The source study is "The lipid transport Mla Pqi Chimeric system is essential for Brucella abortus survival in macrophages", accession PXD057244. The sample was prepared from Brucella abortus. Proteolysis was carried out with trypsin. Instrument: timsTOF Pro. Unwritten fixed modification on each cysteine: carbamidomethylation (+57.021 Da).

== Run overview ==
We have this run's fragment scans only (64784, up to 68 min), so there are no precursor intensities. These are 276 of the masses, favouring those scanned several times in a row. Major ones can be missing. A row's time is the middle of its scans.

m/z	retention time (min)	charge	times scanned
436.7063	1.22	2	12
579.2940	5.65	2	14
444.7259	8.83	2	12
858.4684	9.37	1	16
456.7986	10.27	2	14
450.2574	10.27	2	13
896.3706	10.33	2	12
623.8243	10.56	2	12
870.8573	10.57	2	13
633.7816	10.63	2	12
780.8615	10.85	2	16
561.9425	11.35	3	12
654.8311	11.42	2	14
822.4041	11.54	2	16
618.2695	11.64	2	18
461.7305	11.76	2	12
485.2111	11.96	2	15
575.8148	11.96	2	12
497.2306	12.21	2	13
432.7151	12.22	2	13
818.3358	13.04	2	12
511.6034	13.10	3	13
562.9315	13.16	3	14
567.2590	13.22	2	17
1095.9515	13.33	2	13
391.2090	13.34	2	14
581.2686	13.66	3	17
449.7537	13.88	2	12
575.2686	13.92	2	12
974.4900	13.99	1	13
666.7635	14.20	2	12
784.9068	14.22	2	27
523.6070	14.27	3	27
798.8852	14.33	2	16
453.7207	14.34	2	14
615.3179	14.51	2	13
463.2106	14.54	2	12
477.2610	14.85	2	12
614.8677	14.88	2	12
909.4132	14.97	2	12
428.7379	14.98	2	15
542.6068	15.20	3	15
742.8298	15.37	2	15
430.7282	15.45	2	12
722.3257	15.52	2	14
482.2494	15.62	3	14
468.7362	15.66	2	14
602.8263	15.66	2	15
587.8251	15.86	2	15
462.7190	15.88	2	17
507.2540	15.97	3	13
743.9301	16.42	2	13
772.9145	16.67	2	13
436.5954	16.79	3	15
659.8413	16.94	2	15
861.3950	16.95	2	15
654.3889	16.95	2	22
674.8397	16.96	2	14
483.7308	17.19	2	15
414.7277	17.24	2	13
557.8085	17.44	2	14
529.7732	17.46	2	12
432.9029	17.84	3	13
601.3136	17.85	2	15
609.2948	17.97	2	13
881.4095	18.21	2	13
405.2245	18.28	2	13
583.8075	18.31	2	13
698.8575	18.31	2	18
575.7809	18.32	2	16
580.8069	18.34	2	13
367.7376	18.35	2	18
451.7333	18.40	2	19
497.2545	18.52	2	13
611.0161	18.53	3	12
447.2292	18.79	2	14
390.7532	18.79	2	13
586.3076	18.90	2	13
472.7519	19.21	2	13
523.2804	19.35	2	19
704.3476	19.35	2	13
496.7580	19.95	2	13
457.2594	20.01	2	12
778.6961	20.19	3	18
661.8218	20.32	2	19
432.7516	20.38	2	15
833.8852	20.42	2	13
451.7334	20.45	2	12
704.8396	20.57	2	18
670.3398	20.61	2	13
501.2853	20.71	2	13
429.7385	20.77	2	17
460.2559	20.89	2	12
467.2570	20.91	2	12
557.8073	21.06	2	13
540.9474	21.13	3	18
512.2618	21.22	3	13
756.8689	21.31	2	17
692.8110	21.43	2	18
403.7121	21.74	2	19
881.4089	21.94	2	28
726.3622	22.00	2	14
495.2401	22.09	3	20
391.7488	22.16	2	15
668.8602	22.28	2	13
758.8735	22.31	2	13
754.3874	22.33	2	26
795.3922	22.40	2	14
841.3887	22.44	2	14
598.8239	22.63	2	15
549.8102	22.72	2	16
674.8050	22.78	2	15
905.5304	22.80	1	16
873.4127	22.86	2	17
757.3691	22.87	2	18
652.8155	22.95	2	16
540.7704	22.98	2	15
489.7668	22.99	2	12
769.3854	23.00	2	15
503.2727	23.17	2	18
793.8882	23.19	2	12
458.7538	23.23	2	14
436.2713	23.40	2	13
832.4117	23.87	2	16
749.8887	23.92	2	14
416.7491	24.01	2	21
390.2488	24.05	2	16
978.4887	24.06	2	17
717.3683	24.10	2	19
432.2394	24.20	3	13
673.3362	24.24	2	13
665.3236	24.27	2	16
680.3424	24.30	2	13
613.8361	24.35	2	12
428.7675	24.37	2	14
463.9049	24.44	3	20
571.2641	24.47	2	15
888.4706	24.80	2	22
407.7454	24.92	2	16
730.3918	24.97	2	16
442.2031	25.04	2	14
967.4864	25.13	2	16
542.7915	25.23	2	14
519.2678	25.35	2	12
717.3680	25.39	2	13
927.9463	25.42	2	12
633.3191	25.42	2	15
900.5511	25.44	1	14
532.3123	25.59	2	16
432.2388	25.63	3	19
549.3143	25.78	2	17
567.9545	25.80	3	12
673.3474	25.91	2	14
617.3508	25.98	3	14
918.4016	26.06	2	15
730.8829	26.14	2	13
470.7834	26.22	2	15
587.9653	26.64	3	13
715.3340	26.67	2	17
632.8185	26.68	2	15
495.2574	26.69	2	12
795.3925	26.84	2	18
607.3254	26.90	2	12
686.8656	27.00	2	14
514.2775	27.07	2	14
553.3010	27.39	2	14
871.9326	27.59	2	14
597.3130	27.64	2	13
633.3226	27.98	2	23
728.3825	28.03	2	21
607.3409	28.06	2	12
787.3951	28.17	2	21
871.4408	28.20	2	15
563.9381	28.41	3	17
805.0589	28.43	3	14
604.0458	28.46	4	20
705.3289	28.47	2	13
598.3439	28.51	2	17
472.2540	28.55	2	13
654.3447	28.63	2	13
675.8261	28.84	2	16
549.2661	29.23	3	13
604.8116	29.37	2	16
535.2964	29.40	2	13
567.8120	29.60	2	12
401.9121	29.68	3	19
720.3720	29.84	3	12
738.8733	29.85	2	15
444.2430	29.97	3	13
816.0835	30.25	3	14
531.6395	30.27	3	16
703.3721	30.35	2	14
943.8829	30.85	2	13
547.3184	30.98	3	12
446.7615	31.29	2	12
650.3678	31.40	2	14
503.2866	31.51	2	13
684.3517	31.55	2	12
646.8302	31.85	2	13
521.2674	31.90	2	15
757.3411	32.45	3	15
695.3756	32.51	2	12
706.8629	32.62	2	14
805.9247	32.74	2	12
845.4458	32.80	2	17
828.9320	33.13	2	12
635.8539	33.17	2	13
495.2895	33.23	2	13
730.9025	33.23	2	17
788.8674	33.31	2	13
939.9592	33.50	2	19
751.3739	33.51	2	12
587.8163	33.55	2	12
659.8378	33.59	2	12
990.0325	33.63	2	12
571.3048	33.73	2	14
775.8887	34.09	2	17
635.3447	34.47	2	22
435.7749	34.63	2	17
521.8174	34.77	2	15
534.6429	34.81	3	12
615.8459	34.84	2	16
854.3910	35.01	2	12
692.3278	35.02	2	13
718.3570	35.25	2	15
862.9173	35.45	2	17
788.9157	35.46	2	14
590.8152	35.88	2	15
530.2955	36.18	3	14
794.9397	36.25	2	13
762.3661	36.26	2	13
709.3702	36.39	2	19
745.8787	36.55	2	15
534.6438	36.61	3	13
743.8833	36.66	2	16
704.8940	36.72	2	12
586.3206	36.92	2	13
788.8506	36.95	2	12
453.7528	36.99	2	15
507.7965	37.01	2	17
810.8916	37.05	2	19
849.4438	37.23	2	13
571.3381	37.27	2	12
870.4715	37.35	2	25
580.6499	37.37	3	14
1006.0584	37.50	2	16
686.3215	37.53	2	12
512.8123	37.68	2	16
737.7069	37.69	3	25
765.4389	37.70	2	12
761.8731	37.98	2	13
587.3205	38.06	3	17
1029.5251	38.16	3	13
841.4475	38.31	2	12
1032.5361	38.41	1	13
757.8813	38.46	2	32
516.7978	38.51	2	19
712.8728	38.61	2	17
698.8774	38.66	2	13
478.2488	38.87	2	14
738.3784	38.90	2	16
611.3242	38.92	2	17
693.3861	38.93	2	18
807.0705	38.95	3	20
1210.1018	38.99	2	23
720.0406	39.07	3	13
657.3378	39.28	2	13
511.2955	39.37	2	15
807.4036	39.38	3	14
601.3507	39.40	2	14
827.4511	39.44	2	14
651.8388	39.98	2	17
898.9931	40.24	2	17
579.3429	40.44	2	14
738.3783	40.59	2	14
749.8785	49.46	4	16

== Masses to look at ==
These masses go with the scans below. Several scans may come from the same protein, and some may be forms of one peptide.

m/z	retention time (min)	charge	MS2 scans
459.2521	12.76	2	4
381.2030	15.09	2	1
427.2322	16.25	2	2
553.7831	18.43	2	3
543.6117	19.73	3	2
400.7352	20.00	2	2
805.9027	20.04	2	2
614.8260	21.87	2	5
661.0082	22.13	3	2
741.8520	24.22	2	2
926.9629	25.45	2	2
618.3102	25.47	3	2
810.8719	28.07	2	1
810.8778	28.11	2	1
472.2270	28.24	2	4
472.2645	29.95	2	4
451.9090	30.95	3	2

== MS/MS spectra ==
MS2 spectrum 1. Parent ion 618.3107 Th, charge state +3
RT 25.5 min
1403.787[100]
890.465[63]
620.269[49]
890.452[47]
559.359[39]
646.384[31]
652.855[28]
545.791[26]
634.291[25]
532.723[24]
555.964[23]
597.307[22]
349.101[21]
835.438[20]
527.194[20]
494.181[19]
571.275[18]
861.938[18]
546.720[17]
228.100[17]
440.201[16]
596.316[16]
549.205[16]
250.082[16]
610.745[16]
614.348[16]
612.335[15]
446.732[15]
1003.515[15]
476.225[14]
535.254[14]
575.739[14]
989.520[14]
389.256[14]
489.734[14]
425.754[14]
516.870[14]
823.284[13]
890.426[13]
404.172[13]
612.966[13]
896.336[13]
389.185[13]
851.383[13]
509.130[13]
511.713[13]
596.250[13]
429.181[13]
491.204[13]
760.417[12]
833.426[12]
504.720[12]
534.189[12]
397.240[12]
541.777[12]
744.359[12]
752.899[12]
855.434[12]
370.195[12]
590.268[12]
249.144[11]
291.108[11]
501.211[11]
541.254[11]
Peak labels: 349.101 b3+ | 545.791 y10++ | 596.316 y11++ | 614.348 y5-H2O+ | 652.855 y12++ | 833.426 y7+ | 890.452 y8+ | 989.520 y9+ | 1403.787 y13+
Matches:
#1 MGCTVITTVGSNDKIEK (near certain, 99%)

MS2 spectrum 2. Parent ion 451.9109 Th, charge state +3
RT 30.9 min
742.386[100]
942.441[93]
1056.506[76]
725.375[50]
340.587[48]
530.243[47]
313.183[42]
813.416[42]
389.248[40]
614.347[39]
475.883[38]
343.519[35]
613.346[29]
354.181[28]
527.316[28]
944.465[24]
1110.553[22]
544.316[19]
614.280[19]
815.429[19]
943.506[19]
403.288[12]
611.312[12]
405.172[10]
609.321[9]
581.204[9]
Peak labels: 613.346 y5+ | 742.386 y6+ | 813.416 y7+ | 1056.506 y9+
Matches:
#1 ALLNEAESLTHR (very likely, 90%)

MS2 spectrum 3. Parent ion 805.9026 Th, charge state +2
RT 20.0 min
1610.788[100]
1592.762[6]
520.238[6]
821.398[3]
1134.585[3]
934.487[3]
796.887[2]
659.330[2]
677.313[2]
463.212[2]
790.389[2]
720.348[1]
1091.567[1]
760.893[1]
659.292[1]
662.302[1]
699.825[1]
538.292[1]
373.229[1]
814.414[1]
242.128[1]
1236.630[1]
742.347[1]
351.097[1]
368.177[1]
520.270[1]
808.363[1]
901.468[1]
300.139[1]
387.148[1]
Peak labels: 242.128 b2-H2O+ | 300.139 b3-NH3+ | 463.212 y4+ | 520.238 y5+ | 659.292 b6-H2O+ | 677.313 b6+ | 720.348 y7+ | 790.389 b7+ | 796.887 precursor-H2O++ | 821.398 y8+ | 934.487 y9+ | 1091.567 b10+ | 1134.585 y11+ | 1610.788 precursor+
Matches:
#1 KMGCTVITTVGSNDK (very likely, 90%)

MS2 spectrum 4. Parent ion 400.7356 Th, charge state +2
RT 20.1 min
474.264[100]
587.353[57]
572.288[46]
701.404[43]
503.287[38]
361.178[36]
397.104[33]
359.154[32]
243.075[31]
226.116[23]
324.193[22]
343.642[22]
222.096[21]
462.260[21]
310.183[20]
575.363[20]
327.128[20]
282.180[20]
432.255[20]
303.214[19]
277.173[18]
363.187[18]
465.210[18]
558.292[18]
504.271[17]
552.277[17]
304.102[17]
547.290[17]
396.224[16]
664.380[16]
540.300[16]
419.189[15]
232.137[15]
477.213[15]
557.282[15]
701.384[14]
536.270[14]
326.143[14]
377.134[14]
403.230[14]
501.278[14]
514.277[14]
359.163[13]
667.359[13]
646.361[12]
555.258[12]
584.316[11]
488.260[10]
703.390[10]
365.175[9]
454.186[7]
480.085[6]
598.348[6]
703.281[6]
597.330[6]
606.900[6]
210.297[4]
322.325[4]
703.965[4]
Peak labels: 361.178 y3+ | 474.264 y4+ | 587.353 y5+ | 701.404 y6+
Matches:
#1 VNIIGER (very likely, 90%)

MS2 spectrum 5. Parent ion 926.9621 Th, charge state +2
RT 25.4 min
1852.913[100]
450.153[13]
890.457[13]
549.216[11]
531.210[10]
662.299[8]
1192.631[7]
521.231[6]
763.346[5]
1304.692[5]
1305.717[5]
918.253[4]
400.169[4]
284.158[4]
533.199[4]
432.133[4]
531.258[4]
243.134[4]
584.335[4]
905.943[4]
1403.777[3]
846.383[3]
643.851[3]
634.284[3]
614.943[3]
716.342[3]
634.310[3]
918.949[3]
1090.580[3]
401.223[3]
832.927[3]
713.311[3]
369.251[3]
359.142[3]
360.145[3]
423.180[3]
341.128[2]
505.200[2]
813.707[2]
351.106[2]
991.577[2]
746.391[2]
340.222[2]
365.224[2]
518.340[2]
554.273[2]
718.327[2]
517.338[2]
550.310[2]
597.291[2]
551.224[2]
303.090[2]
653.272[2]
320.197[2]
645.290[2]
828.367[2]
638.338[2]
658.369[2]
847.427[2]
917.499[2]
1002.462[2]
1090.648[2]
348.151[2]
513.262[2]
Peak labels: 432.133 b4-H2O+ | 450.153 b4+ | 517.338 y4+ | 531.210 b5-H2O+ | 549.216 b5+ | 643.851 y12-H2O++ | 662.299 b6+ | 746.391 y6+ | 763.346 b7+ | 832.927 y15++ | 846.383 b8-H2O+ | 890.457 y8+ | 1002.462 b10-H2O+ | 1090.580 y10+ | 1304.692 y12+ | 1403.777 y13+ | 1852.913 precursor+
Matches:
#1 MGCTVITTVGSNDKIEK (near certain, 99%)

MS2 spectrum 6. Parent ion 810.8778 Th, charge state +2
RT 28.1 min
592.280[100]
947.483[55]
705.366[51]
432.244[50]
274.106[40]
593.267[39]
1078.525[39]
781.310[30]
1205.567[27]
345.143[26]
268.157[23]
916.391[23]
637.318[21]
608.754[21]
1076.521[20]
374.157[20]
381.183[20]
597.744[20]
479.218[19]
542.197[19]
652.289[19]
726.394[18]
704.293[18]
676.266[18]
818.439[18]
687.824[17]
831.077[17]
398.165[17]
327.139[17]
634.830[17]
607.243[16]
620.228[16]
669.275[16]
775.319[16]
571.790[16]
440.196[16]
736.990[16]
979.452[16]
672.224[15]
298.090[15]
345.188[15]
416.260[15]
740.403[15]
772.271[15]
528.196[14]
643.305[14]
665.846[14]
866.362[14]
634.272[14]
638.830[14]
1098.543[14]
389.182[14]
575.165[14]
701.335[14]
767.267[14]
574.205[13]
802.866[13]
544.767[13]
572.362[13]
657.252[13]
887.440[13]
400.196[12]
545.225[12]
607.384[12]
Peak labels: 345.143 b4+ | 398.165 b5-H2O+ | 432.244 y4+ | 545.225 b6+ | 592.280 y5+ | 705.366 y6+ | 818.439 y7+ | 916.391 b9+ | 947.483 y8+ | 1076.521 y9+ | 1205.567 y10+
Matches:
#1 ASADAEEEILCPSTK (near certain, 99%)

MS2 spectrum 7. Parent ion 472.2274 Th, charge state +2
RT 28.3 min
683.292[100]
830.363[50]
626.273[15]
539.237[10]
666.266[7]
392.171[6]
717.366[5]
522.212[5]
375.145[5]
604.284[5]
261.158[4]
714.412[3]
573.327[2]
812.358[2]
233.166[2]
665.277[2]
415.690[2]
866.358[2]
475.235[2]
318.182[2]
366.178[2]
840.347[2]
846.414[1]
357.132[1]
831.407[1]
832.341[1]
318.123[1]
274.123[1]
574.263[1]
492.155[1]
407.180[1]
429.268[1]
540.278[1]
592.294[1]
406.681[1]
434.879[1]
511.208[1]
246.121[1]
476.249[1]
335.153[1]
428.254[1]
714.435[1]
Peak labels: 233.166 a2+ | 261.158 b2+ | 318.123 y2-NH3+ | 318.182 b3+ | 335.153 y2+ | 375.145 y3-NH3+ | 392.171 y3+ | 406.681 y7-H2O++ | 415.690 y7++ | 522.212 y4-NH3+ | 539.237 y4+ | 626.273 y5+ | 665.277 y6-H2O+ | 666.266 y6-NH3+ | 683.292 y6+ | 812.358 y7-H2O+ | 830.363 y7+
Matches:
#1 IFGSFGCR (near certain, 99%)

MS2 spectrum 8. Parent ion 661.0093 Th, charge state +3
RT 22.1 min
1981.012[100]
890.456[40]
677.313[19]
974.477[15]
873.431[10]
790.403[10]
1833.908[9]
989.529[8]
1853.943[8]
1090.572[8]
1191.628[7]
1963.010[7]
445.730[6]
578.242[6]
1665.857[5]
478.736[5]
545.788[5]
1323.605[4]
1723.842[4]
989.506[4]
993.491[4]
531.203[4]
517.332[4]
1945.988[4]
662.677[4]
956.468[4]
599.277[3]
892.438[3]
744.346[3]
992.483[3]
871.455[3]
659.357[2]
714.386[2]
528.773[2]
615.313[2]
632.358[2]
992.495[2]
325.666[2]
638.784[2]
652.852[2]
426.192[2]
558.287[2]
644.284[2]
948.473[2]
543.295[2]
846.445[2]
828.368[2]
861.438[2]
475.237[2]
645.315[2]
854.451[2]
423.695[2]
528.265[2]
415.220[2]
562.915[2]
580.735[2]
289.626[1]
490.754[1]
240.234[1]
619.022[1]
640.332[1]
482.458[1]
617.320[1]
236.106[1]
Against scan 1, the neutral mass is about 128.10 Da heavier. Recurring here: that scan's y8+, y9+, y10++ and y12++.
Peak labels: 289.626 b5++ | 445.730 y8++ | 517.332 y4+ | 545.788 y10++ | 578.242 b5+ | 632.358 y5+ | 652.852 y12++ | 677.313 b6+ | 790.403 b7+ | 861.438 y16++ | 873.431 b8-H2O+ | 890.456 y8+ | 974.477 b9-H2O+ | 989.529 y9+ | 992.495 b9+ | 1090.572 y10+ | 1191.628 y11+ | 1981.012 precursor+
Matches:
#1 KMGCTVITTVGSNDKIEK (near certain, 99%)

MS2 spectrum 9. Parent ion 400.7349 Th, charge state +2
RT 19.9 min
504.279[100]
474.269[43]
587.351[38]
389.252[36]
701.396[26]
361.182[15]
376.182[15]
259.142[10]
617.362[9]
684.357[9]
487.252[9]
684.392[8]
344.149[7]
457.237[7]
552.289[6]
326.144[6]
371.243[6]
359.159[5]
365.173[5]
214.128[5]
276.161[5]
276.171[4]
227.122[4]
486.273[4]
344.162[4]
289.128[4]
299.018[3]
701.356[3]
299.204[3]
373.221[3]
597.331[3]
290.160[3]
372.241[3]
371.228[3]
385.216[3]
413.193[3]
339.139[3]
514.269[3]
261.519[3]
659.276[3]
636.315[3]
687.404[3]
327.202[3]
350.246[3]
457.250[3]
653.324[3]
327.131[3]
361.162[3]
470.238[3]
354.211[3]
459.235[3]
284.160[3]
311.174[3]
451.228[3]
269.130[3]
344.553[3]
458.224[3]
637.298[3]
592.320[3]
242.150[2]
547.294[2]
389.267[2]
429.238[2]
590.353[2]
The same precursor as scan 4 and at about the same time. The peaks in common include scan 4's y3+, y4+, y5+ and y6+.
Peak labels: 299.204 a3+ | 327.202 b3+ | 344.162 y3-NH3+ | 361.182 y3+ | 457.237 y4-NH3+ | 474.269 y4+ | 587.351 y5+ | 701.396 y6+
Matches:
#1 VNIIGER (very likely, 95%)

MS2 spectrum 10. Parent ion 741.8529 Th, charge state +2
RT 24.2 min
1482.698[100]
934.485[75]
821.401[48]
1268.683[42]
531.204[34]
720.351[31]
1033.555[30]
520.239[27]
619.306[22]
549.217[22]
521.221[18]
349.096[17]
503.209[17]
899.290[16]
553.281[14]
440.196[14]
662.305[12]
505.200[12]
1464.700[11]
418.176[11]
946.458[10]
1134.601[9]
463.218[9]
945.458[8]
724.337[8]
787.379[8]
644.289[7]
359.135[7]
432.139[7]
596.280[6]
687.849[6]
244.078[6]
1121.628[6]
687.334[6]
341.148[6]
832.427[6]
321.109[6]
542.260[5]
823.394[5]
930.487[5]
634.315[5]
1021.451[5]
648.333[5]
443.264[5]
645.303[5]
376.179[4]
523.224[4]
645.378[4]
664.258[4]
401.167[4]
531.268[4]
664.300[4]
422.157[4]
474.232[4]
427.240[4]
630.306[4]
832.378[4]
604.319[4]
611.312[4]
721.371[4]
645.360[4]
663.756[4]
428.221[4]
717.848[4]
Against scan 3, this peptide measures about 128.10 Da lighter. Shared peaks include that scan's y4+, y5+, y7+, y8+, y9+ and y11+. Moved by the same mass: that scan's b6+ to 549.217 (b5+ here), b7+ to 662.305 (b6+ here).
Peak labels: 321.109 a3+ | 349.096 b3+ | 376.179 y3+ | 418.176 int(GCTV) | 432.139 b4-H2O+ | 463.218 y4+ | 503.209 y5-NH3+ | 520.239 y5+ | 521.221 a5+ | 531.204 b5-H2O+ | 549.217 b5+ | 619.306 y6+ | 644.289 b6-H2O+ | 662.305 b6+ | 720.351 y7+ | 821.401 y8+ | 934.485 y9+ | 945.458 b9-H2O+ | 1033.555 y10+ | 1134.601 y11+ | 1482.698 precursor+
Matches:
#1 MGCTVITTVGSNDK (near certain, 99%)
Probably co-isolated: VDPQIVDATTPAQK (2+), giving 443.264 y4+ | 645.360 y6+ | 930.487 y9+ | 1268.683 y12+

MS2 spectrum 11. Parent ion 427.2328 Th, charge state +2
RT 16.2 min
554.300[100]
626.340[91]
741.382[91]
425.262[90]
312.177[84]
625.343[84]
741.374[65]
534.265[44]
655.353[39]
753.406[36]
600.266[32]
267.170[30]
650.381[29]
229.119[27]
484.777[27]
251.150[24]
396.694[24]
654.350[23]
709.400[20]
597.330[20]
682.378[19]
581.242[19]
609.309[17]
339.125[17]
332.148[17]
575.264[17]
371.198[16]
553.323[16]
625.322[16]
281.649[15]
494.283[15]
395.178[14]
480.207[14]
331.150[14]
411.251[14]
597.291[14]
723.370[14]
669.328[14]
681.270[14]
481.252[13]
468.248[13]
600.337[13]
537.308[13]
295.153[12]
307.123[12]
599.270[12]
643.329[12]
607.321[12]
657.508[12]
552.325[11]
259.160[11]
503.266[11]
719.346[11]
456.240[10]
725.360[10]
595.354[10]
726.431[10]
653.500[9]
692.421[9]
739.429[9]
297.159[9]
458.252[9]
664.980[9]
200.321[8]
Peak labels: 229.119 b2+ | 295.153 y2-NH3+ | 312.177 y2+ | 425.262 y3+ | 554.300 y4+ | 625.343 y5+
Matches:
#1 DLAELHR (very likely, 95%)

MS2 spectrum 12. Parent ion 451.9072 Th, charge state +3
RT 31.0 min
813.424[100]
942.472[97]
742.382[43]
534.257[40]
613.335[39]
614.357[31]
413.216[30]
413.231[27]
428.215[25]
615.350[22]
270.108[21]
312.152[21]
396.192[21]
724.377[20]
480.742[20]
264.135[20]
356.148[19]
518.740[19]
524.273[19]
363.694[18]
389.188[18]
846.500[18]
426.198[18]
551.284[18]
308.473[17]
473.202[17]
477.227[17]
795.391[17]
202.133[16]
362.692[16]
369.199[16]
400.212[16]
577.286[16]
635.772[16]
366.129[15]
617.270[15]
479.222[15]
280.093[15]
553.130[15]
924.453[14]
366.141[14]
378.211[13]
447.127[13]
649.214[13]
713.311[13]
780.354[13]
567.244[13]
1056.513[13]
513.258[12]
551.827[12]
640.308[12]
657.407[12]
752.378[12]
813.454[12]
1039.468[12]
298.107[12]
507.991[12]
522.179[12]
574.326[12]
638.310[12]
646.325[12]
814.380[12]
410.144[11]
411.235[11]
The same precursor as scan 2 and at about the same time. Shared peaks include that scan's y5+, y6+, y7+ and y9+.
Peak labels: 362.692 y6-H2O++ | 396.192 y3-NH3+ | 413.231 y3+ | 428.215 int(LNEA) | 524.273 b5-NH3+ | 613.335 y5+ | 724.377 y6-H2O+ | 742.382 y6+ | 813.424 y7+ | 924.453 b9-NH3+ | 942.472 y8+ | 1039.468 y9-NH3+ | 1056.513 y9+
Matches:
#1 ALLNEAESLTHR (near certain, 99%)

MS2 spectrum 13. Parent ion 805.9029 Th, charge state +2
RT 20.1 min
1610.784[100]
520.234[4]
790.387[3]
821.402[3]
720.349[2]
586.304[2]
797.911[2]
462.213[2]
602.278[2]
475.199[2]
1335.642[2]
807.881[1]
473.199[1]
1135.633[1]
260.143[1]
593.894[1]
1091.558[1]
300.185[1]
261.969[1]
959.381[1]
The same precursor as scan 3 and at about the same time. Recurring here: that scan's b7+, b10+, y5+, y7+ and y8+.
Peak labels: 260.143 b2+ | 520.234 y5+ | 602.278 y6-NH3+ | 720.349 y7+ | 790.387 b7+ | 821.402 y8+ | 1091.558 b10+ | 1610.784 precursor+
Matches:
#1 KMGCTVITTVGSNDK (very likely, 90%)

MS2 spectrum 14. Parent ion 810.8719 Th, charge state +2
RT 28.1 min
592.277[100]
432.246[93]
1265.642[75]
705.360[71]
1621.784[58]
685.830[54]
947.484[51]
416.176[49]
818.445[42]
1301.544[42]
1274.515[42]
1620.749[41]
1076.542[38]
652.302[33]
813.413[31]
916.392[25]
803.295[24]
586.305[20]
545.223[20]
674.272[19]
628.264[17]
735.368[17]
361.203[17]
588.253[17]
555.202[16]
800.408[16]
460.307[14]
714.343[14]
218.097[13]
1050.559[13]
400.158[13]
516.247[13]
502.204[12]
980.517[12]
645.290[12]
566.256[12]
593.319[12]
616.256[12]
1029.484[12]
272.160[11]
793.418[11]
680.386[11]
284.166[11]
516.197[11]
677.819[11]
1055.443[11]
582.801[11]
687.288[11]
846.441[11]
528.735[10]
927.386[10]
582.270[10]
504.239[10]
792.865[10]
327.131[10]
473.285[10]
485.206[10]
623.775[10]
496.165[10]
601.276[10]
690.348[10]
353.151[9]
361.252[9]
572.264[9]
Same precursor as scan 6 and at about the same time. Recurring here: scan 6's b6+, b9+, y4+, y5+, y6+, y7+, y8+ and y9+.
Peak labels: 327.131 b4-H2O+ | 416.176 b5+ | 432.246 y4+ | 516.247 int(EILC) | 545.223 b6+ | 592.277 y5+ | 674.272 b7+ | 705.360 y6+ | 803.295 b8+ | 818.445 y7+ | 916.392 b9+ | 947.484 y8+ | 1029.484 b10+ | 1076.542 y9+ | 1620.749 precursor+
Matches:
#1 ASADAEEEILCPSTK (near certain, 99%)

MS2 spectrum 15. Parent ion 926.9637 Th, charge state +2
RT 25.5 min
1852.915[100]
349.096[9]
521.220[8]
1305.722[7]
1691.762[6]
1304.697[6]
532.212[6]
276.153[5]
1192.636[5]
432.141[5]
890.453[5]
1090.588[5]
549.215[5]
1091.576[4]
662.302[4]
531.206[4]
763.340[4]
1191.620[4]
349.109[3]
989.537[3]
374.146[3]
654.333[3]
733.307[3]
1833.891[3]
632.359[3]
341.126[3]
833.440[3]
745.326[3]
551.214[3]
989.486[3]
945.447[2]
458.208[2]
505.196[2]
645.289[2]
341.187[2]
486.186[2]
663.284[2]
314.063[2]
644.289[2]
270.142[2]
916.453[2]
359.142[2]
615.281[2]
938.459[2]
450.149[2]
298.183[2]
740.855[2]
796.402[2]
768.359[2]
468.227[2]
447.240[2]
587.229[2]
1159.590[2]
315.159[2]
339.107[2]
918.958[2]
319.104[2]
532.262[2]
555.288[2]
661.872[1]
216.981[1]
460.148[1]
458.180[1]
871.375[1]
The same neutral mass as scan 1, in a different charge state and at about the same time. The peaks in common include that scan's b3+, y7+, y8+ and y9+.
Peak labels: 276.153 y2+ | 319.104 int(GCT) | 349.096 b3+ | 432.141 b4-H2O+ | 450.149 b4+ | 521.220 a5+ | 531.206 b5-H2O+ | 549.215 b5+ | 632.359 y5+ | 644.289 b6-H2O+ | 662.302 b6+ | 745.326 b7-H2O+ | 763.340 b7+ | 833.440 y7+ | 890.453 y8+ | 945.447 b9-H2O+ | 989.537 y9+ | 1090.588 y10+ | 1191.620 y11+ | 1304.697 y12+ | 1852.915 precursor+
Matches:
#1 MGCTVITTVGSNDKIEK (near certain, 99%)

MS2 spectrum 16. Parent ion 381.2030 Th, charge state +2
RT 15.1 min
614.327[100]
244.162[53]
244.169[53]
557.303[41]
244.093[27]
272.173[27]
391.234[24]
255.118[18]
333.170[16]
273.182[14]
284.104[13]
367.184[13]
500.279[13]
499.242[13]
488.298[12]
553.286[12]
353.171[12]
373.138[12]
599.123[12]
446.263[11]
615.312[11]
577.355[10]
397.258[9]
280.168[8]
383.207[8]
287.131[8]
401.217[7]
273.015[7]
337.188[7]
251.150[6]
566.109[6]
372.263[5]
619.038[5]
Peak labels: 272.173 y2+ | 383.207 y3-H2O+ | 401.217 y3+ | 500.279 y4+ | 557.303 y5+ | 614.327 y6+
Matches:
#1 FGGVEPR (near certain, 99%)

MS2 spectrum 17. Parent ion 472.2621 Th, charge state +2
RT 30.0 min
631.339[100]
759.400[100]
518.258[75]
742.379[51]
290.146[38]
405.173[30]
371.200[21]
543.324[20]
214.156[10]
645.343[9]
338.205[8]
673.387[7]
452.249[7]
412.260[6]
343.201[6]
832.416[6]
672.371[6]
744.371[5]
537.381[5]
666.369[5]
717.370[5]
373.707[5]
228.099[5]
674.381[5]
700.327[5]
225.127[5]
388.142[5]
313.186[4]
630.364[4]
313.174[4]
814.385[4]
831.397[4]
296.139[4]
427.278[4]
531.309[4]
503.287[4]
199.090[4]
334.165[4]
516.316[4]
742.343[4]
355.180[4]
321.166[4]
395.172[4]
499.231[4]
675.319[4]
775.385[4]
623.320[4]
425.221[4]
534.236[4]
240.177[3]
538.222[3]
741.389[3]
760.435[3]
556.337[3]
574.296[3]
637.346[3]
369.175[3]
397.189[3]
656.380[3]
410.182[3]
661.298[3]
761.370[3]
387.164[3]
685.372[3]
Peak labels: 290.146 y2+ | 313.186 b3+ | 371.200 y6-H2O++ | 387.164 y3-H2O+ | 388.142 y3-NH3+ | 405.173 y3+ | 518.258 y4+ | 631.339 y5+ | 637.346 b6-NH3+ | 741.389 y6-H2O+ | 742.379 y6-NH3+ | 759.400 y6+
Matches:
#1 ALQLLDDR (near certain, 99%)

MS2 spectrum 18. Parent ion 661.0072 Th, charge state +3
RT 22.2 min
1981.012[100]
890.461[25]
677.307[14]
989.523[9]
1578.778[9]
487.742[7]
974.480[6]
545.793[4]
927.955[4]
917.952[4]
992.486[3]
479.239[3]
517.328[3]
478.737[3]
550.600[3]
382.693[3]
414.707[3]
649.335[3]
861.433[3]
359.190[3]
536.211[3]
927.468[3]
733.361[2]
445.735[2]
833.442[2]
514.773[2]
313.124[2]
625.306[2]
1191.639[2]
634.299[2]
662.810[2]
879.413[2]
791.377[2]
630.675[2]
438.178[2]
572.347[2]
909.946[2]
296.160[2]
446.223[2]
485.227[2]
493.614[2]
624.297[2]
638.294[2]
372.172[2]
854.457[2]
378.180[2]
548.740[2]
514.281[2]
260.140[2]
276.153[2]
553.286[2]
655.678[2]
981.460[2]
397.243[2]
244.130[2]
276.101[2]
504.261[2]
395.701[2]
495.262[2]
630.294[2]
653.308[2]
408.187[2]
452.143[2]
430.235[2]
Same precursor as scan 8 and at about the same time. Shared peaks include scan 8's b9+, y4+, y8+, y8++, y9+, y10++, y11+ and y16++.
Peak labels: 244.130 int(VGS) | 260.140 b2+ | 276.153 y2+ | 359.190 int(TTVG) | 395.701 b7++ | 445.735 y8++ | 446.223 b8++ | 487.742 b9-H2O++ | 495.262 y9++ | 517.328 y4+ | 545.793 y10++ | 677.307 b6+ | 833.442 y7+ | 861.433 y16++ | 890.461 y8+ | 917.952 b17++ | 974.480 b9-H2O+ | 989.523 y9+ | 992.486 b9+ | 1191.639 y11+ | 1981.012 precursor+
Matches:
#1 KMGCTVITTVGSNDKIEK (near certain, 99%)

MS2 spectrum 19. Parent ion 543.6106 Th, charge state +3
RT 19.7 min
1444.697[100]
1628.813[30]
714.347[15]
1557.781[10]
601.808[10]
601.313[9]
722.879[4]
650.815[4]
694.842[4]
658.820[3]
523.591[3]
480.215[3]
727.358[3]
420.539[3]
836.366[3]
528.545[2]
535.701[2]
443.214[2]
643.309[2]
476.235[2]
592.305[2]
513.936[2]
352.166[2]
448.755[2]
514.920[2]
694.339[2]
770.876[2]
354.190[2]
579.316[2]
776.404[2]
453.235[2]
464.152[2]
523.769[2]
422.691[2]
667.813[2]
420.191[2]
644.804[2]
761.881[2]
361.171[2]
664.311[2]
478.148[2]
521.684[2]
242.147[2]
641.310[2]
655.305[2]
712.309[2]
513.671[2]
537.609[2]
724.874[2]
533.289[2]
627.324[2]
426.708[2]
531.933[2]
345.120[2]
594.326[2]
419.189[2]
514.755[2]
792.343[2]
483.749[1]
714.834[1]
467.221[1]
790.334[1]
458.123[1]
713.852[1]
Peak labels: 242.147 b3+ | 361.171 y5-NH3++ | 419.189 y3+ | 426.708 y6++ | 523.769 y8-H2O++ | 537.609 precursor-H2O+++ | 592.305 y9-H2O++ | 601.313 y9++ | 658.820 y10++ | 694.339 y11++ | 713.852 y12-H2O++ | 714.347 y12-NH3++ | 770.876 y13-NH3++ | 1444.697 y12+ | 1557.781 y13+ | 1628.813 precursor+
Matches:
#1 ALGADHVINYREDR (near certain, 99%)

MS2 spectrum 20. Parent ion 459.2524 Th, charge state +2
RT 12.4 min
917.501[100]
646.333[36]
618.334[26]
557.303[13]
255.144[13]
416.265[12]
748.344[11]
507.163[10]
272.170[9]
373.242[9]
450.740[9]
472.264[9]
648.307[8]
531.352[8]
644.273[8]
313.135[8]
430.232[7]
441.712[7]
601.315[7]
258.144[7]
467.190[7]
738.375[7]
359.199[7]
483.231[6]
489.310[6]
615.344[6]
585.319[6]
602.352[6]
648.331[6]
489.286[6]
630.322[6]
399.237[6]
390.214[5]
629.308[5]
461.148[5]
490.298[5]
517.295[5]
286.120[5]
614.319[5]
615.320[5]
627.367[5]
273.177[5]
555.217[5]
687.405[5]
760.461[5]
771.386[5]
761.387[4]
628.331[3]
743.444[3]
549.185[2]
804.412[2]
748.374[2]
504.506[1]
Compared with scan 16, this peptide measures about 156.10 Da heavier. The peaks in common include that scan's y2+, y5+ and y6+.
Peak labels: 255.144 y2-NH3+ | 272.170 y2+ | 450.740 precursor-NH3++ | 517.295 b5+ | 557.303 y5+ | 614.319 y6+ | 618.334 a6+ | 628.331 b6-H2O+ | 629.308 b6-NH3+ | 646.333 b6+ | 761.387 y7+
Matches:
#1 RFGGVEPR (near certain, 99%)

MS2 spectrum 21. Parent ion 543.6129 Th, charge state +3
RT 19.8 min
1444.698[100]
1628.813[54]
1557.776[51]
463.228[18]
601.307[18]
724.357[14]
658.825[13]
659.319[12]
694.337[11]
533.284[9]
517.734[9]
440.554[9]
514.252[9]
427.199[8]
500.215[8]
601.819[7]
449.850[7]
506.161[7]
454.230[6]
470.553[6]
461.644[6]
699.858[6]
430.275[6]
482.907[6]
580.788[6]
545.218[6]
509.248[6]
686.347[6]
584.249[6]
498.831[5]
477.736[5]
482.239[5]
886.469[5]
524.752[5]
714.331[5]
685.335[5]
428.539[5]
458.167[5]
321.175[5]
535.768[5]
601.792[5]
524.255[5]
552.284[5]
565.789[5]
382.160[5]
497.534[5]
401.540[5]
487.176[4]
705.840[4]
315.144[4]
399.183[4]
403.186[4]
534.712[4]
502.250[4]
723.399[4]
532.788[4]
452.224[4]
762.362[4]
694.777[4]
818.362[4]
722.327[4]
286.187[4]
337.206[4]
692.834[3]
Same precursor as scan 19 and at about the same time. Recurring here: scan 19's y9++, y10++, y11++, y12+ and y13+.
Peak labels: 463.228 y11+++ | 482.239 y12+++ | 524.255 y8-NH3++ | 524.752 y8-NH3++ isotope | 532.788 y8++ | 601.307 y9++ | 658.825 y10++ | 685.335 y11-H2O++ | 694.337 y11++ | 714.331 y12-NH3++ | 1444.698 y12+ | 1557.776 y13+ | 1628.813 precursor+
Matches:
#1 ALGADHVINYREDR (very likely, 90%)

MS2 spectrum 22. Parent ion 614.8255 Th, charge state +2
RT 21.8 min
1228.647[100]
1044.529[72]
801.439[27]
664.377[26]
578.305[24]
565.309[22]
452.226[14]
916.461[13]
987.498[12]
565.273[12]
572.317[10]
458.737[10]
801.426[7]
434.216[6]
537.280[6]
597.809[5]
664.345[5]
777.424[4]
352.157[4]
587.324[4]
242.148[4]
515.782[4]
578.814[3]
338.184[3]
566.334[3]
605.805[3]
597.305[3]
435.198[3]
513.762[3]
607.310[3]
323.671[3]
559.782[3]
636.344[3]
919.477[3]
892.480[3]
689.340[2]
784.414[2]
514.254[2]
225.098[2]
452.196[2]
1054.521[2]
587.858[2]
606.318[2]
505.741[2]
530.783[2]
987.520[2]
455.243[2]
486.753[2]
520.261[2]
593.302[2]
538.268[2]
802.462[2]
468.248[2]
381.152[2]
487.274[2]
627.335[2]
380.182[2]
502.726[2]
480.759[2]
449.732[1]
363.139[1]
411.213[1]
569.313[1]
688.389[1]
Against scan 19, this peptide measures about 400.17 Da lighter. Shared peaks include that scan's b3+. Shifted by that mass, divided by the ion's charge: scan 19's y10++ to 458.737 (y7++ here), y12+ to 1044.529 (y9+ here).
Peak labels: 242.148 b3+ | 323.671 b7-H2O++ | 338.184 y2+ | 381.152 int(GADH) | 434.216 y3-H2O+ | 435.198 y3-NH3+ | 449.732 y7-H2O++ | 452.226 y3+ | 458.737 y7++ | 513.762 y9-H2O++ | 514.254 y9-NH3++ | 537.280 a6+ | 565.273 b6+ | 565.309 y4+ | 606.318 precursor-NH3++ | 636.344 a7+ | 664.345 b7+ | 664.377 y5+ | 777.424 b8+ | 784.414 y6-NH3+ | 801.439 y6+ | 916.461 y7+ | 987.498 y8+ | 1044.529 y9+ | 1054.521 b10+ | 1228.647 precursor+
Matches:
#1 ALGADHVINYR (near certain, 99%)

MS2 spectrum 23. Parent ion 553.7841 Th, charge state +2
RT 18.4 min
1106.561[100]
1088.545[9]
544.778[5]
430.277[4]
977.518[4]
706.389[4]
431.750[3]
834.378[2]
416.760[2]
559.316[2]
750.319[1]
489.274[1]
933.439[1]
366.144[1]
Peak labels: 430.277 y4+ | 431.750 y7++ | 544.778 precursor-H2O++ | 559.316 y5+ | 706.389 y6+ | 977.518 y8+ | 1106.561 precursor+
Matches:
#1 EDRFEGVVR (near certain, 99%)

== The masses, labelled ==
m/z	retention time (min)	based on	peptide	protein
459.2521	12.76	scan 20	RFGGVEPR	uppS
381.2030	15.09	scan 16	FGGVEPR	uppS
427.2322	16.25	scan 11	DLAELHR	uppS
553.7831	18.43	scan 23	EDRFEGVVR	Alcohol dehydrogenase, zinc-containing (Q57DQ4)
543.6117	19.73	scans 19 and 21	ALGADHVINYREDR	Alcohol dehydrogenase, zinc-containing (Q57DQ4)
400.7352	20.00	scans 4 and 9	VNIIGER	uppS
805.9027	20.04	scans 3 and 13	KMGCTVITTVGSNDK	Alcohol dehydrogenase, zinc-containing (Q57DQ4)
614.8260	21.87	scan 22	ALGADHVINYR	Alcohol dehydrogenase, zinc-containing (Q57DQ4)
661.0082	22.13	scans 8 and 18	KMGCTVITTVGSNDKIEK	Alcohol dehydrogenase, zinc-containing (Q57DQ4)
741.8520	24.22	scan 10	MGCTVITTVGSNDK	Alcohol dehydrogenase, zinc-containing (Q57DQ4)
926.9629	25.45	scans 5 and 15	MGCTVITTVGSNDKIEK	Alcohol dehydrogenase, zinc-containing (Q57DQ4)
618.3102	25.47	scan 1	MGCTVITTVGSNDKIEK	Alcohol dehydrogenase, zinc-containing (Q57DQ4)
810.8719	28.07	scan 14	ASADAEEEILCPSTK	uppS
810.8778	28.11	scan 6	ASADAEEEILCPSTK	uppS
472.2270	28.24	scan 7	IFGSFGCR	Alcohol dehydrogenase, zinc-containing (Q57DQ4)
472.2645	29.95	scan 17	ALQLLDDR	Alcohol dehydrogenase, zinc-containing (Q57DQ4)
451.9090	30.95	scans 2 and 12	ALLNEAESLTHR	uppS

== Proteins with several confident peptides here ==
- Scans 1, 3, 5, 7, 8, 10, 13, 15, 17, 18, 19, 21, 22 and 23: 9 peptides of Alcohol dehydrogenase, zinc-containing (BruAb1_0864, Q57DQ4). These scans cover residues 3-10, 188-205, 208-227 and 285-292 of its 342 residues.
- Scans 2, 4, 6, 9, 11, 12, 14, 16 and 20: 6 peptides of Isoprenyl transferase (uppS, Q57CY1). These scans cover residues 82-88, 93-99, 108-119 and 228-250 of its 254 residues.